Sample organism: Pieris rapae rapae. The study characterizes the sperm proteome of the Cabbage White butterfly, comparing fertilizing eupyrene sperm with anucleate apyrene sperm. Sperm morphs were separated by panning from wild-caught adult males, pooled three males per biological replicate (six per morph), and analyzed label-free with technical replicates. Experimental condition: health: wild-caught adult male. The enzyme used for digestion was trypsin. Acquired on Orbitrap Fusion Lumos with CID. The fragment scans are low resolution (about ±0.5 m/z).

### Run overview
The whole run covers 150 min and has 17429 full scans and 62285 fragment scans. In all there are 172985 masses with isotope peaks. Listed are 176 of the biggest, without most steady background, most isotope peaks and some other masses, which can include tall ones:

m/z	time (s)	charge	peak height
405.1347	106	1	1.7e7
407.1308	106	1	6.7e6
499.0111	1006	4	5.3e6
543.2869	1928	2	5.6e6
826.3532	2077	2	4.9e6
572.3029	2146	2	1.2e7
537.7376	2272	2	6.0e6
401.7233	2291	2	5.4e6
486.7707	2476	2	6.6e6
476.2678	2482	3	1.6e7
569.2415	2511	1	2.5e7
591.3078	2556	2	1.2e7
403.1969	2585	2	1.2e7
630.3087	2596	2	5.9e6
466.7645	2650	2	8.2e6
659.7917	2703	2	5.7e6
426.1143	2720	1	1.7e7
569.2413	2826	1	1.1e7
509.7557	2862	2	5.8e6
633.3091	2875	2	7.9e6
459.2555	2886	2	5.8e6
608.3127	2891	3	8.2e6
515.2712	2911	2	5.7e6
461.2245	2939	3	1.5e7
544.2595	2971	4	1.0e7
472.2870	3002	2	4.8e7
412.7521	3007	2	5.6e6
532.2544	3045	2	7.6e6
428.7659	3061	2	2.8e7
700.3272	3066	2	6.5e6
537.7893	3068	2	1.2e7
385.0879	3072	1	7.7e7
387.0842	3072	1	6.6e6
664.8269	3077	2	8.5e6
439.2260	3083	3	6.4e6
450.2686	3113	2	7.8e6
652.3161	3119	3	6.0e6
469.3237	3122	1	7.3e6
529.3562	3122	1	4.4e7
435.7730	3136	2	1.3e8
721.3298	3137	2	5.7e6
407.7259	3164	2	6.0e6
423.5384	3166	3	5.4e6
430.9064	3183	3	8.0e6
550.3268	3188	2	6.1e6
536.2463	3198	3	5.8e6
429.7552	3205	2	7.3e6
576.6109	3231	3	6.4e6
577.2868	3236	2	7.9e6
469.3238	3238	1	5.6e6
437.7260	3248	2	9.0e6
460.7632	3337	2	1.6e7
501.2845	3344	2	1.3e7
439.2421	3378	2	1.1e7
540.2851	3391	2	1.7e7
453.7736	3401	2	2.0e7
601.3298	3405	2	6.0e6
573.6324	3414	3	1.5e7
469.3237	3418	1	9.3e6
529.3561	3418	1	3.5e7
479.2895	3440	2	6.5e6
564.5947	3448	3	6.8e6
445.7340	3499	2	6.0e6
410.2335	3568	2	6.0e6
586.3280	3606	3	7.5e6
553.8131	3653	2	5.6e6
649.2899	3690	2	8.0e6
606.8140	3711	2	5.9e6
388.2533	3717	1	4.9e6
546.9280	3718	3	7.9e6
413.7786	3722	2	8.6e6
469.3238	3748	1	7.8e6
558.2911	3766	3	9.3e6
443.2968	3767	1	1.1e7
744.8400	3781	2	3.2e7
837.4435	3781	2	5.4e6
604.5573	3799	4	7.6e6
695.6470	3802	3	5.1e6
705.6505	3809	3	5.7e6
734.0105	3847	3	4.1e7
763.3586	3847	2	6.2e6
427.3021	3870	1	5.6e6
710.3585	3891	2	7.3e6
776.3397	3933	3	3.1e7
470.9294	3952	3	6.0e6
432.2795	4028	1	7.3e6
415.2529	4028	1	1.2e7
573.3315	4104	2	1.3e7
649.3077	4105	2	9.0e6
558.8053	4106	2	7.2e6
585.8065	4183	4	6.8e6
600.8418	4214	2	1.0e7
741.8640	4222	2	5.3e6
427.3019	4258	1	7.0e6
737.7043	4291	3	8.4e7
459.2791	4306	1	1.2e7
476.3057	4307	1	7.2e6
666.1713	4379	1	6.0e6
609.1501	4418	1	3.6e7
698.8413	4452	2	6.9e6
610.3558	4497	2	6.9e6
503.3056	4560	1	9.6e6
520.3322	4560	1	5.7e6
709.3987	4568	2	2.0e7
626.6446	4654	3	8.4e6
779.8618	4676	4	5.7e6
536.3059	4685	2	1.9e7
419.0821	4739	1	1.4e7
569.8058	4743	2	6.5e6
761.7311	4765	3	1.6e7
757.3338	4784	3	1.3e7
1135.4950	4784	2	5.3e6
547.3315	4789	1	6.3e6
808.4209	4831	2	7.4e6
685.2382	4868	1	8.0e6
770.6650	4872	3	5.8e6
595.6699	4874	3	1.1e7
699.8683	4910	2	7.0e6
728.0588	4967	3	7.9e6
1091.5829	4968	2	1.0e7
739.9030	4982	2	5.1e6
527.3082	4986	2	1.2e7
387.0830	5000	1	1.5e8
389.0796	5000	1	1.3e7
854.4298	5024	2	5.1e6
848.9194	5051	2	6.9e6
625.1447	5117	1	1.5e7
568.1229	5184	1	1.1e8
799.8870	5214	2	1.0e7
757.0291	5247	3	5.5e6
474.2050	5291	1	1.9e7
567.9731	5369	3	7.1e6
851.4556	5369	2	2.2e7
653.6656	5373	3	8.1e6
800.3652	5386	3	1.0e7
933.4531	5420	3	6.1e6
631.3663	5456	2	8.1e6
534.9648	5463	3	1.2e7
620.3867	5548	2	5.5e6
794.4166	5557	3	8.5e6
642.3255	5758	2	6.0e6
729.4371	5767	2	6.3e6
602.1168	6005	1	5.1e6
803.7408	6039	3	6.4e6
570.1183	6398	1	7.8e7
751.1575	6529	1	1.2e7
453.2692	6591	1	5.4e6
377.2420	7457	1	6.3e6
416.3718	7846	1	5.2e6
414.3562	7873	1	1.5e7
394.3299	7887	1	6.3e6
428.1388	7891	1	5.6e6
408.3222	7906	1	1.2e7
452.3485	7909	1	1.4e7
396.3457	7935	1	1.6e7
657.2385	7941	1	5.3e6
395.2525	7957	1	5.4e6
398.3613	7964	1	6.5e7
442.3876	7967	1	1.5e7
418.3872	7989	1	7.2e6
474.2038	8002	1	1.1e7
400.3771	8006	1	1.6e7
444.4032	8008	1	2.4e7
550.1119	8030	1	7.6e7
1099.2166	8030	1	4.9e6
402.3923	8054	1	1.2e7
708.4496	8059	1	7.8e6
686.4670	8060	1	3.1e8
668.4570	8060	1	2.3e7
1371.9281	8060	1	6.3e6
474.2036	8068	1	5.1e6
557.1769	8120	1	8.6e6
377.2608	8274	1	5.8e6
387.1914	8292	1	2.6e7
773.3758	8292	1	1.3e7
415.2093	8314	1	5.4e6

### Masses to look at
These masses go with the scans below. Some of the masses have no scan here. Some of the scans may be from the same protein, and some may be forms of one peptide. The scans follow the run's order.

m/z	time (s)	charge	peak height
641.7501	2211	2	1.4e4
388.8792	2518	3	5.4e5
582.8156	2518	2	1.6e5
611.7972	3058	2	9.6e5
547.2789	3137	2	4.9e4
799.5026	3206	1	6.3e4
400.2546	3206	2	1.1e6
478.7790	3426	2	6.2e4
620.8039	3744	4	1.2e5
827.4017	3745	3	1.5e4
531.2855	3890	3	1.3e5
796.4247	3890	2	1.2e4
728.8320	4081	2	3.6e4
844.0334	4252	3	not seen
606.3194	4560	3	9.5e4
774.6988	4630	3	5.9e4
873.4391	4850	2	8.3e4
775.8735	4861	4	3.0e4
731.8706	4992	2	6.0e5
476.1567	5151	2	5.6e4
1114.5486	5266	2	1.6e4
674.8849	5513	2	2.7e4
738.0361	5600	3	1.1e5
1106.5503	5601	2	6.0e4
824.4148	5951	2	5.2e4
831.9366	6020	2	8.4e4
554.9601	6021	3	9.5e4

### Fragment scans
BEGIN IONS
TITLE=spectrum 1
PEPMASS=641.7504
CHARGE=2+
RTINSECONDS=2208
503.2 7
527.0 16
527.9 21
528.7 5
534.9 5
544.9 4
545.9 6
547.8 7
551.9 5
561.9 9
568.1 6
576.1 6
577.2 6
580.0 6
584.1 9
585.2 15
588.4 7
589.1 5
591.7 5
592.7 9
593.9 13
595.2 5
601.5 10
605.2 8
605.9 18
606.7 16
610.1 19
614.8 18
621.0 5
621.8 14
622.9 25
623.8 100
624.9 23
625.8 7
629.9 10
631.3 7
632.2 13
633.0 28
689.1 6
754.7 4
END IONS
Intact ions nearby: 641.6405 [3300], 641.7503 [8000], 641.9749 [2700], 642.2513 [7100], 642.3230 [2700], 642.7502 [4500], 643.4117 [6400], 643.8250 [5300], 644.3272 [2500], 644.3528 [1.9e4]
Proposed peptide: [+42.0106]-AC[+57.0215]SQC[+57.0215]MNAGNK
Confidence: 60%
From: fumarate hydratase (PIBRA_LOCUS1845, A0A9P0SYX4, Pieris brassicae), if the peptide is right
Peak identities:
* 503.2 = y5
* 632.2 = b5-NH3
* 633.0 = p-H2O^2

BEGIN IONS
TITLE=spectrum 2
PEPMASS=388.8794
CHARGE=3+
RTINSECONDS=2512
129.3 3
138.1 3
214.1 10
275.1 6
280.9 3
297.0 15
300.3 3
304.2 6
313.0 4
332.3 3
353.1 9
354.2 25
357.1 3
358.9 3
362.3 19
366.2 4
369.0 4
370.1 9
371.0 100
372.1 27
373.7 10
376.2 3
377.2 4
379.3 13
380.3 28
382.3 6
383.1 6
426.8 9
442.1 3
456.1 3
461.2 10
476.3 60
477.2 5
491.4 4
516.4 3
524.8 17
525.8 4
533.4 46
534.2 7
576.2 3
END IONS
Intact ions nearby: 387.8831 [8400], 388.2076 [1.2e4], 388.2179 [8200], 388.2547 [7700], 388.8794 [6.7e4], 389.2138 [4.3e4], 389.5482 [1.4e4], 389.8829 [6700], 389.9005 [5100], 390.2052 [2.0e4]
Proposed peptide: VNVEYGLDKK
Confidence: 99%
From: fumarate hydratase (PIBRA_LOCUS1845, A0A9P0SYX4, Pieris brassicae)
Peak identities:
* 214.1 = b2
* 275.1 = y2
* 313.0 = b3
* 353.1 = y6-H2O^2
* 362.3 = y6^2
* 379.3 = b7-H2O^2
* 426.8 = y7^2
* 442.1 = b4
* 476.3 = y8^2
* 533.4 = y9^2

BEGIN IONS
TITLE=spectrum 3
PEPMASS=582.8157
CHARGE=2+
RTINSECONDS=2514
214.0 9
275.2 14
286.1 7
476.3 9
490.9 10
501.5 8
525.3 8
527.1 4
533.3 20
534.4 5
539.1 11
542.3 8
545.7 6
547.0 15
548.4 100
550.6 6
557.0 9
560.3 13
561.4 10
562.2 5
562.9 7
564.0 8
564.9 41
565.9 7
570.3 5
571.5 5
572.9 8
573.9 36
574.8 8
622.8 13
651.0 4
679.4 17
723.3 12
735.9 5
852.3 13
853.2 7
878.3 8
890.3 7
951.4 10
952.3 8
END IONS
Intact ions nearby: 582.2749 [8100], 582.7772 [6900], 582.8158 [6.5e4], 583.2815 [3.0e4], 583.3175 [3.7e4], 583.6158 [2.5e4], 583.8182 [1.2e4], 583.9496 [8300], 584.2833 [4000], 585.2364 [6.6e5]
Same neutral mass as scan 2, at another charge and at about the same time. The peaks in common include scan 2's b2, y2, y8^2 and y9^2.
Proposed peptide: VNVEYGLDKK
Confidence: 99%
From: fumarate hydratase (PIBRA_LOCUS1845, A0A9P0SYX4, Pieris brassicae)
Peak identities:
* 214.0 = b2
* 275.2 = y2
* 476.3 = y8^2
* 533.3 = y9^2
* 542.3 = y5-H2O
* 560.3 = y5
* 573.9 = p-H2O^2
* 723.3 = y6
* 852.3 = y7
* 853.2 = y7 13C
* 890.3 = b8
* 951.4 = y8
* 952.3 = y8 13C

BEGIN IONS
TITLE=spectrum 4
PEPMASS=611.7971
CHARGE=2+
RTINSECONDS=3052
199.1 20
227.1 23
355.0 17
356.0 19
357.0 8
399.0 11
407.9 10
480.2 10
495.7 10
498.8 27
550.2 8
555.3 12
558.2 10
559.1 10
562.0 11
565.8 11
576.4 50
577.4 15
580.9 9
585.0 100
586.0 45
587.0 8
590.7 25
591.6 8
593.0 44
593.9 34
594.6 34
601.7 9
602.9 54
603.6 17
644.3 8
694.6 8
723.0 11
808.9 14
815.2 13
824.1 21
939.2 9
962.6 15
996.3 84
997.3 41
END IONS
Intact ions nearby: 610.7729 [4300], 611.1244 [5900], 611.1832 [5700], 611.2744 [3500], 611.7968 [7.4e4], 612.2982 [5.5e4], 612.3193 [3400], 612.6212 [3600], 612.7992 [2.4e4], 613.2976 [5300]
Proposed peptide: LIGDGC[+57.0215]QAFNK
Confidence: 99%
From: fumarate hydratase (PIBRA_LOCUS1845, A0A9P0SYX4, Pieris brassicae)
Peak identities:
* 199.1 = a2
* 227.1 = b2
* 399.0 = b4
* 407.9 = y3
* 498.8 = y9^2
* 555.3 = y10^2
* 602.9 = p-H2O^2
* 815.2 = b8
* 824.1 = y7
* 939.2 = y8
* 996.3 = y9
* 997.3 = y9 13C

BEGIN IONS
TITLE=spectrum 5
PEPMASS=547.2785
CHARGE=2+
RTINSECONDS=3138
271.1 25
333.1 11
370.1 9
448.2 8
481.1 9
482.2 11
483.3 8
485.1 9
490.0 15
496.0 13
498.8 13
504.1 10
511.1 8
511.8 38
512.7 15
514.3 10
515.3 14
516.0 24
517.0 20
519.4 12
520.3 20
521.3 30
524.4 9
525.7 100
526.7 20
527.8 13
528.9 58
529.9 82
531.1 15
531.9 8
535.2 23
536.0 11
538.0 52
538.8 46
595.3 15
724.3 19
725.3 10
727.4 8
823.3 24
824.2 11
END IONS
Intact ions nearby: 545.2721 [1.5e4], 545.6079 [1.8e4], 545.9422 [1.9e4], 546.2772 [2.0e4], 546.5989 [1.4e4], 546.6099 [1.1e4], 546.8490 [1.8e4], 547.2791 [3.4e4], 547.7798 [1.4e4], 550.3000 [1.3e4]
Proposed peptide: [+57.0215]-VNVEYGLDK
Confidence: 30%
From: fumarate hydratase (PIBRA_LOCUS1845, A0A9P0SYX4, Pieris brassicae), if the peptide is right
Peak identities:
* 271.1 = b2
* 370.1 = b3
* 482.2 = b4-NH3
* 538.0 = p-H2O^2
* 595.3 = y5
* 724.3 = y6
* 725.3 = y6 13C
* 823.3 = y7
* 824.2 = y7 13C

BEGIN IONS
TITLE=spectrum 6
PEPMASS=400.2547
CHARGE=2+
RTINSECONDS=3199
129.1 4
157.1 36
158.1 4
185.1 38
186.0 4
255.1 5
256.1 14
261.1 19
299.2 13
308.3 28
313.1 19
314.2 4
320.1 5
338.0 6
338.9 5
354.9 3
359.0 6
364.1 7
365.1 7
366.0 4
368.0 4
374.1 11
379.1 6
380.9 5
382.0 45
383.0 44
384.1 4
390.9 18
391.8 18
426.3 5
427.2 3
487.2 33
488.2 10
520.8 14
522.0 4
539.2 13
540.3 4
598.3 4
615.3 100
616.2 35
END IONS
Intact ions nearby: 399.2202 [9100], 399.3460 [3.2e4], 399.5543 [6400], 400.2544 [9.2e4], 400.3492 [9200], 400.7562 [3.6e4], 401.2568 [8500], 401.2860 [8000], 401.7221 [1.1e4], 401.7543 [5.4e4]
Proposed peptide: AIQILGGK
Confidence: 99%
From: fumarate hydratase (PIBRA_LOCUS1845, A0A9P0SYX4, Pieris brassicae)
Peak identities:
* 129.1 = y1-H2O
* 157.1 = a2
* 185.1 = b2
* 261.1 = y3
* 308.3 = y6^2
* 313.1 = b3
* 374.1 = y4
* 426.3 = b4
* 487.2 = y5
* 488.2 = y5 13C
* 539.2 = b5
* 540.3 = b5 13C
* 598.3 = y6-NH3
* 615.3 = y6
* 616.2 = y6 13C

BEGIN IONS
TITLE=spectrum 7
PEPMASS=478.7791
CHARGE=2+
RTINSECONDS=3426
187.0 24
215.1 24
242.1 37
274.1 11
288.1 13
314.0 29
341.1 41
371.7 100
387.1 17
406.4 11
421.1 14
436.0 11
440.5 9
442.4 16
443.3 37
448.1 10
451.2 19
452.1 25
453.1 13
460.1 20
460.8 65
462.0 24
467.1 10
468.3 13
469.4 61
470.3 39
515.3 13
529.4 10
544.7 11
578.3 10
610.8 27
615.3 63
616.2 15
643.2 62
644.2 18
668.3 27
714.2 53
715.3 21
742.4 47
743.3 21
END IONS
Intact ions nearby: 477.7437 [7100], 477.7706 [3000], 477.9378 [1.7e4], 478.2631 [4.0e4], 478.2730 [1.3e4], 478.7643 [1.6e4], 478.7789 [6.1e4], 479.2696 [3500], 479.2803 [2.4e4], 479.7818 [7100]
Proposed peptide: DVVGAQLVR
Confidence: 99%
From: Cilia- and flagella-associated protein 58 central coiled coil domain-containing protein (PIBRA_LOCUS12722, A0A9P0TWP9, Pieris brassicae)
Peak identities:
* 187.0 = a2
* 215.1 = b2
* 274.1 = y2
* 314.0 = b3
* 371.7 = y7^2
* 387.1 = y3
* 469.4 = p-H2O^2
* 515.3 = y4
* 643.2 = y6
* 644.2 = y6 13C
* 742.4 = y7
* 743.3 = y7 13C

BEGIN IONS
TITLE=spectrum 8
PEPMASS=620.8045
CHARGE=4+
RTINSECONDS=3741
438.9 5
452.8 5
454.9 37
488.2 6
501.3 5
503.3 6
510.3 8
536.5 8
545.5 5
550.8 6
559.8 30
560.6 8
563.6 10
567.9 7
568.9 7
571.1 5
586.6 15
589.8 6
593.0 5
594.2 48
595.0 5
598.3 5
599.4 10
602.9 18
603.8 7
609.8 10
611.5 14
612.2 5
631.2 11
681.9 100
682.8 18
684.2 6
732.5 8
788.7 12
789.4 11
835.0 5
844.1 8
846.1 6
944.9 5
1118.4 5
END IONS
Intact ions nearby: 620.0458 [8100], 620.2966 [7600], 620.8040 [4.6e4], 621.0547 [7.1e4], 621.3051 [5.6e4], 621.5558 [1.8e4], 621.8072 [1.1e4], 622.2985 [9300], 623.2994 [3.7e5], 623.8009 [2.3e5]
Proposed peptide: EKDTMGELDVPDDKLYGAQTVR
Confidence: 90%
From: fumarate hydratase (PIBRA_LOCUS1845, A0A9P0SYX4, Pieris brassicae)
Peak identities:
* 452.8 = b8^2
* 454.9 = y12^3
* 503.3 = y4
* 510.3 = b9^2
* 559.8 = b10^2
* 599.4 = b11-H2O^2
* 631.2 = y6
* 681.9 = y12^2
* 788.7 = y14^2
* 844.1 = b15^2
* 1118.4 = b10

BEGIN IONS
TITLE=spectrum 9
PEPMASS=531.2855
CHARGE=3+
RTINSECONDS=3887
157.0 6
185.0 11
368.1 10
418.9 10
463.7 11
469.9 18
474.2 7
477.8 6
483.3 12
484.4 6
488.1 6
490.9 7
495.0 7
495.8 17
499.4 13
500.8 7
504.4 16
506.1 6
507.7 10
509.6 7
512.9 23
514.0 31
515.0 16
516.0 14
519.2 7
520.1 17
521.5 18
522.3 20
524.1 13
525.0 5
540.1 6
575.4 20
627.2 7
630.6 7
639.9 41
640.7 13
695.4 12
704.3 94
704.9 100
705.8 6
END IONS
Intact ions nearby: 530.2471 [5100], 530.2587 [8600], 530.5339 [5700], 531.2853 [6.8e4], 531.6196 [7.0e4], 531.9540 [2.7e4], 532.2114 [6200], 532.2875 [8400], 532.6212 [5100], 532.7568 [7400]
Proposed peptide: ALEEALETPLNVHR
Confidence: 99%
From: Cilia- and flagella-associated protein 58 central coiled coil domain-containing protein (PIBRA_LOCUS12722, A0A9P0TWP9, Pieris brassicae)
Peak identities:
* 185.0 = b2
* 368.1 = y6^2
* 418.9 = y7^2
* 477.8 = b9^2
* 483.3 = y8^2
* 507.7 = y13^3
* 514.0 = b5
* 540.1 = y9^2
* 575.4 = y10^2
* 627.2 = b6
* 639.9 = y11^2
* 695.4 = y12-H2O^2
* 704.3 = y12^2

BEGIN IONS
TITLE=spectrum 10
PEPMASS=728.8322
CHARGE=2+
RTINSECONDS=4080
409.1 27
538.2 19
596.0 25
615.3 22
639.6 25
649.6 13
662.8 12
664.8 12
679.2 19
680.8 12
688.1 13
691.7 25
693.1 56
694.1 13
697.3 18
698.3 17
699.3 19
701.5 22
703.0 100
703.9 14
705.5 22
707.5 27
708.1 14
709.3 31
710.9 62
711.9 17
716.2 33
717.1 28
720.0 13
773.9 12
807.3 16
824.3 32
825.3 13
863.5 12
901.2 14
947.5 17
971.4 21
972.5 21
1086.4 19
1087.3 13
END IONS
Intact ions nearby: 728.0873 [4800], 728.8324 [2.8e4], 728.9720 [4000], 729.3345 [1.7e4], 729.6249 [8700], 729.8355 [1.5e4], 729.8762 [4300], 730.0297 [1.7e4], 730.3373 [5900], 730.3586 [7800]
Proposed peptide: EQLDFTNAEFDK
Confidence: 90%
From: Cilia- and flagella-associated protein 58 central coiled coil domain-containing protein (PIBRA_LOCUS12722, A0A9P0TWP9, Pieris brassicae)
Peak identities:
* 409.1 = y3
* 538.2 = y4
* 615.3 = b5-H2O
* 716.2 = b6-H2O
* 720.0 = p-H2O^2
* 807.3 = y7-NH3
* 824.3 = y7
* 825.3 = y7 13C
* 971.4 = y8
* 1086.4 = y9
* 1087.3 = y9 13C

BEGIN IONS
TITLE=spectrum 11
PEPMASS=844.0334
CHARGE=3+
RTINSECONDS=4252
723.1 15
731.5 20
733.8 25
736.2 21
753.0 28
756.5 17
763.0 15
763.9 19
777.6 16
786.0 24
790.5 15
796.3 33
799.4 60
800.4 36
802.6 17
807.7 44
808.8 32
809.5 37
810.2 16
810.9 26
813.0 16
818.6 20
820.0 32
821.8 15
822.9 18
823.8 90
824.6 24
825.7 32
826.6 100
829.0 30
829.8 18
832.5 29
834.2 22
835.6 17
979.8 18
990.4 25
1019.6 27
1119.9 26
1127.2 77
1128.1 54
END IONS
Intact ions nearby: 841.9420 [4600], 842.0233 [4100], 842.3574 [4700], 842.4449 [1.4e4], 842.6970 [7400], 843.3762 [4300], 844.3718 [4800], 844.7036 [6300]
Proposed peptide: no peptide assigned

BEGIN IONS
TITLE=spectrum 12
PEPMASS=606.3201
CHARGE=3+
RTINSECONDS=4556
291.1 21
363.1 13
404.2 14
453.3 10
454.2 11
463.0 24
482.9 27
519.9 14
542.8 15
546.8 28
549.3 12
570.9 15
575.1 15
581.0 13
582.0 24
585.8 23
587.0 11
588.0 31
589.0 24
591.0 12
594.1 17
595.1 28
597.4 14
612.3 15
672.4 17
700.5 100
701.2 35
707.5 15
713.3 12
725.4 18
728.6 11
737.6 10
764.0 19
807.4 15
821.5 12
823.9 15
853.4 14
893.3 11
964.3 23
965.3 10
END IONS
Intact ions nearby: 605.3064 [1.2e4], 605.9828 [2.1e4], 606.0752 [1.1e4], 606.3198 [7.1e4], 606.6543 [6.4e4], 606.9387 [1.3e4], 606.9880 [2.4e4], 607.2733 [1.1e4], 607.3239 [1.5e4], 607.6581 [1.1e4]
Proposed peptide: KLADAIIQAC[+57.0215]DDVISGK
Confidence: 99%
From: fumarate hydratase (PIBRA_LOCUS1845, A0A9P0SYX4, Pieris brassicae)
Peak identities:
* 291.1 = y3
* 404.2 = y4
* 463.0 = b9^2
* 482.9 = y9^2
* 542.8 = b10^2
* 546.8 = y10^2
* 612.3 = b6
* 707.5 = b13^2
* 725.4 = b7
* 764.0 = b14^2
* 807.4 = b15^2
* 853.4 = b8
* 893.3 = y8

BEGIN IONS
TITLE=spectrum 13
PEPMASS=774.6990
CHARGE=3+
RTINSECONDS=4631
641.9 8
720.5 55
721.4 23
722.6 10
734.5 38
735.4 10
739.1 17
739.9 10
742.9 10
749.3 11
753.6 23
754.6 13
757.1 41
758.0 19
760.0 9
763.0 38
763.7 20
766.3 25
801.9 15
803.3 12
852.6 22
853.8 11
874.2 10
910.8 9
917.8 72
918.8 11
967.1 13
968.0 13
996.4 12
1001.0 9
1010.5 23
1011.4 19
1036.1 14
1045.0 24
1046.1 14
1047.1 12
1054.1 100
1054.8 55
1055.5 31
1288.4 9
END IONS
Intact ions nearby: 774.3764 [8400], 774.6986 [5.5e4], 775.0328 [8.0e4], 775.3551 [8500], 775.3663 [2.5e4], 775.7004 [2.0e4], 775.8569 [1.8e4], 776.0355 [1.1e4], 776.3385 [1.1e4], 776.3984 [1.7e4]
Proposed peptide: SQSSNDTYPTAMHIAVAMELR
Confidence: 90%
From: fumarate hydratase (PIBRA_LOCUS1845, A0A9P0SYX4, Pieris brassicae)
Peak identities:
* 720.5 = y13^2
* 801.9 = y14^2
* 803.3 = b15^2
* 852.6 = b16^2 or y15^2
* 967.1 = y17^2
* 1010.5 = y18^2
* 1054.1 = y19^2

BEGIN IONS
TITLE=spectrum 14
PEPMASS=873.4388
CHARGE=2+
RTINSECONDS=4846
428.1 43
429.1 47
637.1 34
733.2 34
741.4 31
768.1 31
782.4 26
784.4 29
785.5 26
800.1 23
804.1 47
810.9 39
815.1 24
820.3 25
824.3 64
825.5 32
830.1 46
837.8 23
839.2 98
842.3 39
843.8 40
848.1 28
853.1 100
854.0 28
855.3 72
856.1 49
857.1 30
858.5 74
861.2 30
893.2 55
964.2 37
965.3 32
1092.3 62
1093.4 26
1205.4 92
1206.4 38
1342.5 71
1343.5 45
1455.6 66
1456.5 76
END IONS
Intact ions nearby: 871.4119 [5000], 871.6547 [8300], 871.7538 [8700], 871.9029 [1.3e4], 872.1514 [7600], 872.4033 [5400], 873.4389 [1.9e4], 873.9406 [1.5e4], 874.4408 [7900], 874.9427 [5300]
Proposed peptide: [+57.0215]-LADAIIQAC[+57.0215]DDVISGK
Confidence: 70%
From: fumarate hydratase (PIBRA_LOCUS1845, A0A9P0SYX4, Pieris brassicae), if the peptide is right
Peak identities:
* 428.1 = b4
* 733.2 = y7
* 782.4 = b7
* 893.2 = y8
* 964.2 = y9
* 1092.3 = y10
* 1093.4 = y10 13C
* 1205.4 = y11
* 1206.4 = y11 13C
* 1342.5 = b12
* 1343.5 = b12 13C
* 1455.6 = b13
* 1456.5 = b13 13C

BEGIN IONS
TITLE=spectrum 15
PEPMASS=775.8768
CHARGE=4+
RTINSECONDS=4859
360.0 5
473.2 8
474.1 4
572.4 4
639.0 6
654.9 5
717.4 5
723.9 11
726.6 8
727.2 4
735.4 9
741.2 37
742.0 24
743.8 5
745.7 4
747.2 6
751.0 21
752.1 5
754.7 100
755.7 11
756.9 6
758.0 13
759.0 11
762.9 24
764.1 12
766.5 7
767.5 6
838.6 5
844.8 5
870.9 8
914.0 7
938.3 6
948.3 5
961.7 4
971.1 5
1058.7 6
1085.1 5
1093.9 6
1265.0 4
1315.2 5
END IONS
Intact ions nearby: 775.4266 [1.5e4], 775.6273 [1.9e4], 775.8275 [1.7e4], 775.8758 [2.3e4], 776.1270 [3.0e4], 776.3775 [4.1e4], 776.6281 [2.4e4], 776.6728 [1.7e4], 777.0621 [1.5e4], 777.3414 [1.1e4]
Proposed peptide: EGHFPLVIWQTGSGTQSNMNTNEVIANR
Confidence: 90%
From: fumarate hydratase (PIBRA_LOCUS1845, A0A9P0SYX4, Pieris brassicae)
Peak identities:
* 360.0 = y3
* 473.2 = y4
* 572.4 = y5
* 654.9 = b11^2
* 1265.0 = b23^2

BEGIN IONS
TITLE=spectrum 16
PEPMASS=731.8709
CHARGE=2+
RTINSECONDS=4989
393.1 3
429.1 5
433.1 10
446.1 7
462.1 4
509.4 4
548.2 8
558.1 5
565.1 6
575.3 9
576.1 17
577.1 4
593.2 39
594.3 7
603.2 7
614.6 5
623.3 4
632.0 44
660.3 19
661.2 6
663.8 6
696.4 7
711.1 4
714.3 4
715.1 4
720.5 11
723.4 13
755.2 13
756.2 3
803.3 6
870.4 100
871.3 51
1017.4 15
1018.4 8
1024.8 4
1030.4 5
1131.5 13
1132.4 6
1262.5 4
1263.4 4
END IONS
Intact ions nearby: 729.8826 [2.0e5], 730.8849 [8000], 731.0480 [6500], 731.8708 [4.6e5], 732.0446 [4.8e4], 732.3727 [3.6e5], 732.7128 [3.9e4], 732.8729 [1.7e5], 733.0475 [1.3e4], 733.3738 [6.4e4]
Proposed peptide: SIMNFPIGGIEER
Confidence: 99%
From: fumarate hydratase (PIBRA_LOCUS1845, A0A9P0SYX4, Pieris brassicae)
Peak identities:
* 429.1 = b4-NH3
* 433.1 = y3
* 446.1 = b4
* 509.4 = y9^2
* 565.1 = a5
* 575.3 = b5-H2O
* 576.1 = b5-NH3
* 577.1 = b5-NH3 13C
* 593.2 = b5
* 594.3 = b5 13C
* 603.2 = y5
* 632.0 = y11^2
* 660.3 = y6
* 661.2 = y6 13C
* 755.2 = y7-H2O
* 803.3 = b7
* 870.4 = y8
* 871.3 = y8 13C
* 1017.4 = y9
* 1018.4 = y9 13C
* 1030.4 = b10
* 1131.5 = y10
* 1132.4 = y10 13C
* 1262.5 = y11
* 1263.4 = y11 13C

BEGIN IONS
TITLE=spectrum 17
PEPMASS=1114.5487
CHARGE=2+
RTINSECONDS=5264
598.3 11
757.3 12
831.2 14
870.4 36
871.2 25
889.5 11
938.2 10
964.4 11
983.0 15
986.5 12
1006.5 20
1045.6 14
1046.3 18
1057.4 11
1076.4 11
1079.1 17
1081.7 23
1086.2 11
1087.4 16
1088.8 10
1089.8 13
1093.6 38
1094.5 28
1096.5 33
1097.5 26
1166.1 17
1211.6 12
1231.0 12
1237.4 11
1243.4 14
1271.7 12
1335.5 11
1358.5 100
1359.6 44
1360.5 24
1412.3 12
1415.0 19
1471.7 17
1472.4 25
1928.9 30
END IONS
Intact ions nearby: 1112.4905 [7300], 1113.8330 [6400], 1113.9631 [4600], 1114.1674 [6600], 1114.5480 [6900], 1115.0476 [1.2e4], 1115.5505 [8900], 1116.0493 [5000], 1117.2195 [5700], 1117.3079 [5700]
Proposed peptide: C[+57.0215]GLAELLLPENEPGSSIM[+15.9949]PGK
Confidence: 85%
From: fumarate hydratase (PIBRA_LOCUS1845, A0A9P0SYX4, Pieris brassicae)
Peak identities:
* 757.3 = b7
* 870.4 = b8
* 871.2 = b8 13C
* 889.5 = y9
* 1006.5 = y19^2
* 1096.5 = b10
* 1097.5 = b10 13C
* 1358.5 = y13
* 1359.6 = y13 13C
* 1471.7 = y14

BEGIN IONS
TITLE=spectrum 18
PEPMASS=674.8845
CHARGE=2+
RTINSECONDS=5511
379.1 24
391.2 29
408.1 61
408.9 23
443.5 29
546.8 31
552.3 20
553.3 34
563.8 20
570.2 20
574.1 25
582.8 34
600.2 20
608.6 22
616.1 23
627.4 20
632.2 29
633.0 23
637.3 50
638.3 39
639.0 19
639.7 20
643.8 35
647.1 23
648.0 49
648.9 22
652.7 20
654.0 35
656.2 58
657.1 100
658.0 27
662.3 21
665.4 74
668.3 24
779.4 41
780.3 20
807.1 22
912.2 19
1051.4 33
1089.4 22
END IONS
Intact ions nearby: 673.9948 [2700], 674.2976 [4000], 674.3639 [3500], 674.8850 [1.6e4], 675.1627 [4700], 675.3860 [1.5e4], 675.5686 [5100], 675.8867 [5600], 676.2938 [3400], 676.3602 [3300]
Proposed peptide: ALISNAFQIMLK
Confidence: 99%
From: Armadillo repeat-containing domain-containing protein (PMACD_LOCUS5795, A0A821RE62, Pieris macdunnoughi)
Peak identities:
* 391.2 = y3
* 552.3 = b6-H2O
* 570.2 = b6
* 582.8 = y10^2
* 632.2 = y5
* 665.4 = p-H2O^2
* 779.4 = y6
* 780.3 = y6 13C
* 1051.4 = y9
* 1089.4 = b10

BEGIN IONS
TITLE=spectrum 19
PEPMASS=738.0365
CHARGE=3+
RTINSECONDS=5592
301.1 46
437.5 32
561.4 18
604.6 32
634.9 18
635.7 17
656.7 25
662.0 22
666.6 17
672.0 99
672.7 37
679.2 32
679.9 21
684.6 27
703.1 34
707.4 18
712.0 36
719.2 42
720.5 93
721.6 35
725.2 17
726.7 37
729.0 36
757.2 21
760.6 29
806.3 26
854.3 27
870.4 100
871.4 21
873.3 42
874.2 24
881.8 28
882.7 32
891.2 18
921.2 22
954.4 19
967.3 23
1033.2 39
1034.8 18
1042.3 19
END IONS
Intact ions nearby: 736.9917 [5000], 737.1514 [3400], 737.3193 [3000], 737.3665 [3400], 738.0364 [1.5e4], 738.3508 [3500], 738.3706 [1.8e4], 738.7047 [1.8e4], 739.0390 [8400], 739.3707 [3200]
Compared with scan 17, the neutral mass is about 16.00 Da lighter. Recurring here: scan 17's b7 and b8. Shifted by that mass: scan 17's y9 to 873.3.
Proposed peptide: C[+57.0215]GLAELLLPENEPGSSIMPGK
Confidence: 90%
From: fumarate hydratase (PIBRA_LOCUS1845, A0A9P0SYX4, Pieris brassicae)
Peak identities:
* 301.1 = y3
* 672.0 = y13^2
* 719.2 = y7 or b13^2
* 757.2 = b7
* 870.4 = b8
* 871.4 = b8 13C
* 873.3 = y9
* 874.2 = y9 13C
* 881.8 = b17-H2O^2
* 891.2 = b17^2
* 967.3 = b9
* 1033.2 = b20^2

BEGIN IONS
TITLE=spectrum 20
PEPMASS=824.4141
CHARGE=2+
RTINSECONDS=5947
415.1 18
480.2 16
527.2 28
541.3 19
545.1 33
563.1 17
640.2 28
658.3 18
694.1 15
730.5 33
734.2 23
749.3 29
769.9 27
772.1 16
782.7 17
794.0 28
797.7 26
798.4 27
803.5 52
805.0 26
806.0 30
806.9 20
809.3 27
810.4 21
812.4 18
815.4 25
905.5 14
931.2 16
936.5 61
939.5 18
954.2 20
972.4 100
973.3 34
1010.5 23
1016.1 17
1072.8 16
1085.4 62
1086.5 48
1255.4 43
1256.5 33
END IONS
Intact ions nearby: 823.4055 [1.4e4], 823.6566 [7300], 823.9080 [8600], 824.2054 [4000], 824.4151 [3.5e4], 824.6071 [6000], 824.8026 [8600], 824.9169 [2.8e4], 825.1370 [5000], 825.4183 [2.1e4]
Proposed peptide: STGFGLIYDTLDFAK
Confidence: 99%
From: 40S ribosomal protein S24 (PIBRA_LOCUS849, A0A9P0SNM3, Pieris brassicae)
Peak identities:
* 480.2 = y4
* 563.1 = b6
* 658.3 = b7-H2O
* 694.1 = y6
* 730.5 = y13^2
* 809.3 = y7
* 815.4 = p-H2O^2
* 972.4 = y8
* 973.3 = y8 13C
* 1085.4 = y9
* 1086.5 = y9 13C
* 1255.4 = y11
* 1256.5 = y11 13C

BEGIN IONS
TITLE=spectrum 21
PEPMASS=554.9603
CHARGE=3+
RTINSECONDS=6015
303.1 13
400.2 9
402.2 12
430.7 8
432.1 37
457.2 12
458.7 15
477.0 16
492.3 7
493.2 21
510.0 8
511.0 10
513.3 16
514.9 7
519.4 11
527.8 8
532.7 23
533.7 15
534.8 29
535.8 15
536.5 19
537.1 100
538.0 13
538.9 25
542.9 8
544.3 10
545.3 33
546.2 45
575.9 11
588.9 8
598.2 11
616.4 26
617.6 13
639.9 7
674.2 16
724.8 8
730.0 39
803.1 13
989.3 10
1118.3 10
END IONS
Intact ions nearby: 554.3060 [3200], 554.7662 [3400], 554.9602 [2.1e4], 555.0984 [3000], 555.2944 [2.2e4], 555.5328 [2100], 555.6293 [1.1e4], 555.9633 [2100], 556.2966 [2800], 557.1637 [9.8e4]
Proposed peptide: LTNALSFIEELEQR
Confidence: 99%
From: Cilia- and flagella-associated protein 58 central coiled coil domain-containing protein (PIBRA_LOCUS12722, A0A9P0TWP9, Pieris brassicae)
Peak identities:
* 303.1 = y2
* 400.2 = b4
* 402.2 = y6^2
* 430.7 = b8^2
* 432.1 = y3
* 458.7 = y7^2
* 513.3 = b5
* 532.7 = y8^2
* 545.3 = y4
* 575.9 = y9^2
* 616.4 = b11^2
* 674.2 = y5
* 724.8 = y12^2
* 803.1 = y6
* 989.3 = b9
* 1118.3 = b10

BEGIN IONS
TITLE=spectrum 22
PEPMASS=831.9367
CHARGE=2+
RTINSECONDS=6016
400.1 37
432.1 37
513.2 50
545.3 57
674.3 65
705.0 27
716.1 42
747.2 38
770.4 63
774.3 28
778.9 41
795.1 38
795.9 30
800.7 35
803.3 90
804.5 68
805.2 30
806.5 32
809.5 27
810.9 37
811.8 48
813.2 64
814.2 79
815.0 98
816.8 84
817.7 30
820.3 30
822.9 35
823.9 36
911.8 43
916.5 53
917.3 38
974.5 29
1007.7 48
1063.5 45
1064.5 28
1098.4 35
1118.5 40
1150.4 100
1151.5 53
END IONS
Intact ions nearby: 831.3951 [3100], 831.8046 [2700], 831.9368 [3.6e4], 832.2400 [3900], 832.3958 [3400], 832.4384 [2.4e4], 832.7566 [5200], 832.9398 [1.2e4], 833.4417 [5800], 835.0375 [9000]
The same neutral mass as scan 21, in a different charge state and at about the same time. The peaks in common include that scan's b4, b5, b10, y3, y4, y5 and y6.
Proposed peptide: LTNALSFIEELEQR
Confidence: 99%
From: Cilia- and flagella-associated protein 58 central coiled coil domain-containing protein (PIBRA_LOCUS12722, A0A9P0TWP9, Pieris brassicae)
Peak identities:
* 400.1 = b4
* 432.1 = y3
* 513.2 = b5
* 545.3 = y4
* 674.3 = y5
* 747.2 = b7
* 803.3 = y6
* 822.9 = p-H2O^2
* 916.5 = y7
* 917.3 = y7 13C
* 1063.5 = y8
* 1064.5 = y8 13C
* 1118.5 = b10
* 1150.4 = y9
* 1151.5 = y9 13C

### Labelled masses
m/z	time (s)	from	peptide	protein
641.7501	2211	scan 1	[+42.0106]-AC[+57.0215]SQC[+57.0215]MNAGNK (uncertain)	fumarate hydratase (A0A9P0SYX4), if the peptide is right
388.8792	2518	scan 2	VNVEYGLDKK	fumarate hydratase (A0A9P0SYX4)
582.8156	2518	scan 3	VNVEYGLDKK	fumarate hydratase (A0A9P0SYX4)
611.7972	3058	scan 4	LIGDGC[+57.0215]QAFNK	fumarate hydratase (A0A9P0SYX4)
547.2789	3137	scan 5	[+57.0215]-VNVEYGLDK (only a guess)	fumarate hydratase (A0A9P0SYX4), if the peptide is right
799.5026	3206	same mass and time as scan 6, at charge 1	AIQILGGK	fumarate hydratase (A0A9P0SYX4)
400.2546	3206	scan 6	AIQILGGK	fumarate hydratase (A0A9P0SYX4)
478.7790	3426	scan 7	DVVGAQLVR	Cilia- and flagella-associated protein 58 central coiled coil domain-containing protein (A0A9P0TWP9)
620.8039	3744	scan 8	EKDTMGELDVPDDKLYGAQTVR	fumarate hydratase (A0A9P0SYX4)
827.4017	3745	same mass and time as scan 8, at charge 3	EKDTMGELDVPDDKLYGAQTVR	fumarate hydratase (A0A9P0SYX4)
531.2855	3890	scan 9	ALEEALETPLNVHR	Cilia- and flagella-associated protein 58 central coiled coil domain-containing protein (A0A9P0TWP9)
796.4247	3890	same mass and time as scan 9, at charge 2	ALEEALETPLNVHR	Cilia- and flagella-associated protein 58 central coiled coil domain-containing protein (A0A9P0TWP9)
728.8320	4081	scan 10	EQLDFTNAEFDK	Cilia- and flagella-associated protein 58 central coiled coil domain-containing protein (A0A9P0TWP9)
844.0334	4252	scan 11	no label	-
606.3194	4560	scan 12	KLADAIIQAC[+57.0215]DDVISGK	fumarate hydratase (A0A9P0SYX4)
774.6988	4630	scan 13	SQSSNDTYPTAMHIAVAMELR	fumarate hydratase (A0A9P0SYX4)
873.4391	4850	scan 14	[+57.0215]-LADAIIQAC[+57.0215]DDVISGK (uncertain)	fumarate hydratase (A0A9P0SYX4), if the peptide is right
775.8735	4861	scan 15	EGHFPLVIWQTGSGTQSNMNTNEVIANR	fumarate hydratase (A0A9P0SYX4)
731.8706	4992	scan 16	SIMNFPIGGIEER	fumarate hydratase (A0A9P0SYX4)
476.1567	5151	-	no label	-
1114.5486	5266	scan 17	C[+57.0215]GLAELLLPENEPGSSIM[+15.9949]PGK	fumarate hydratase (A0A9P0SYX4)
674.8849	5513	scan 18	ALISNAFQIMLK	Armadillo repeat-containing domain-containing protein (A0A821RE62)
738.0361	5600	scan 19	C[+57.0215]GLAELLLPENEPGSSIMPGK	fumarate hydratase (A0A9P0SYX4)
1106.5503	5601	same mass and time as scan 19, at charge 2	C[+57.0215]GLAELLLPENEPGSSIMPGK	fumarate hydratase (A0A9P0SYX4)
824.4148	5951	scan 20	STGFGLIYDTLDFAK	40S ribosomal protein S24 (A0A9P0SNM3)
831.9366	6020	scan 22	LTNALSFIEELEQR	Cilia- and flagella-associated protein 58 central coiled coil domain-containing protein (A0A9P0TWP9)
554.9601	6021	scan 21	LTNALSFIEELEQR	Cilia- and flagella-associated protein 58 central coiled coil domain-containing protein (A0A9P0TWP9)

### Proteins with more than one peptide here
- Scans 2, 3, 4, 6, 8, 12, 13, 15, 16, 17 and 19: 9 peptides of fumarate hydratase (PIBRA_LOCUS1845, A0A9P0SYX4, Pieris brassicae). These scans cover residues 19-53, 72-97, 101-136, 152-172, 319-339 and 390-400 of its 478 residues. Scans 1, 5 and 14 may belong here too.
- Scans 7, 9, 10, 21 and 22: 4 peptides of Cilia- and flagella-associated protein 58 central coiled coil domain-containing protein (PIBRA_LOCUS12722, A0A9P0TWP9, Pieris brassicae). These scans cover residues 179-192, 289-300, 614-622 and 702-715 of its 874 residues.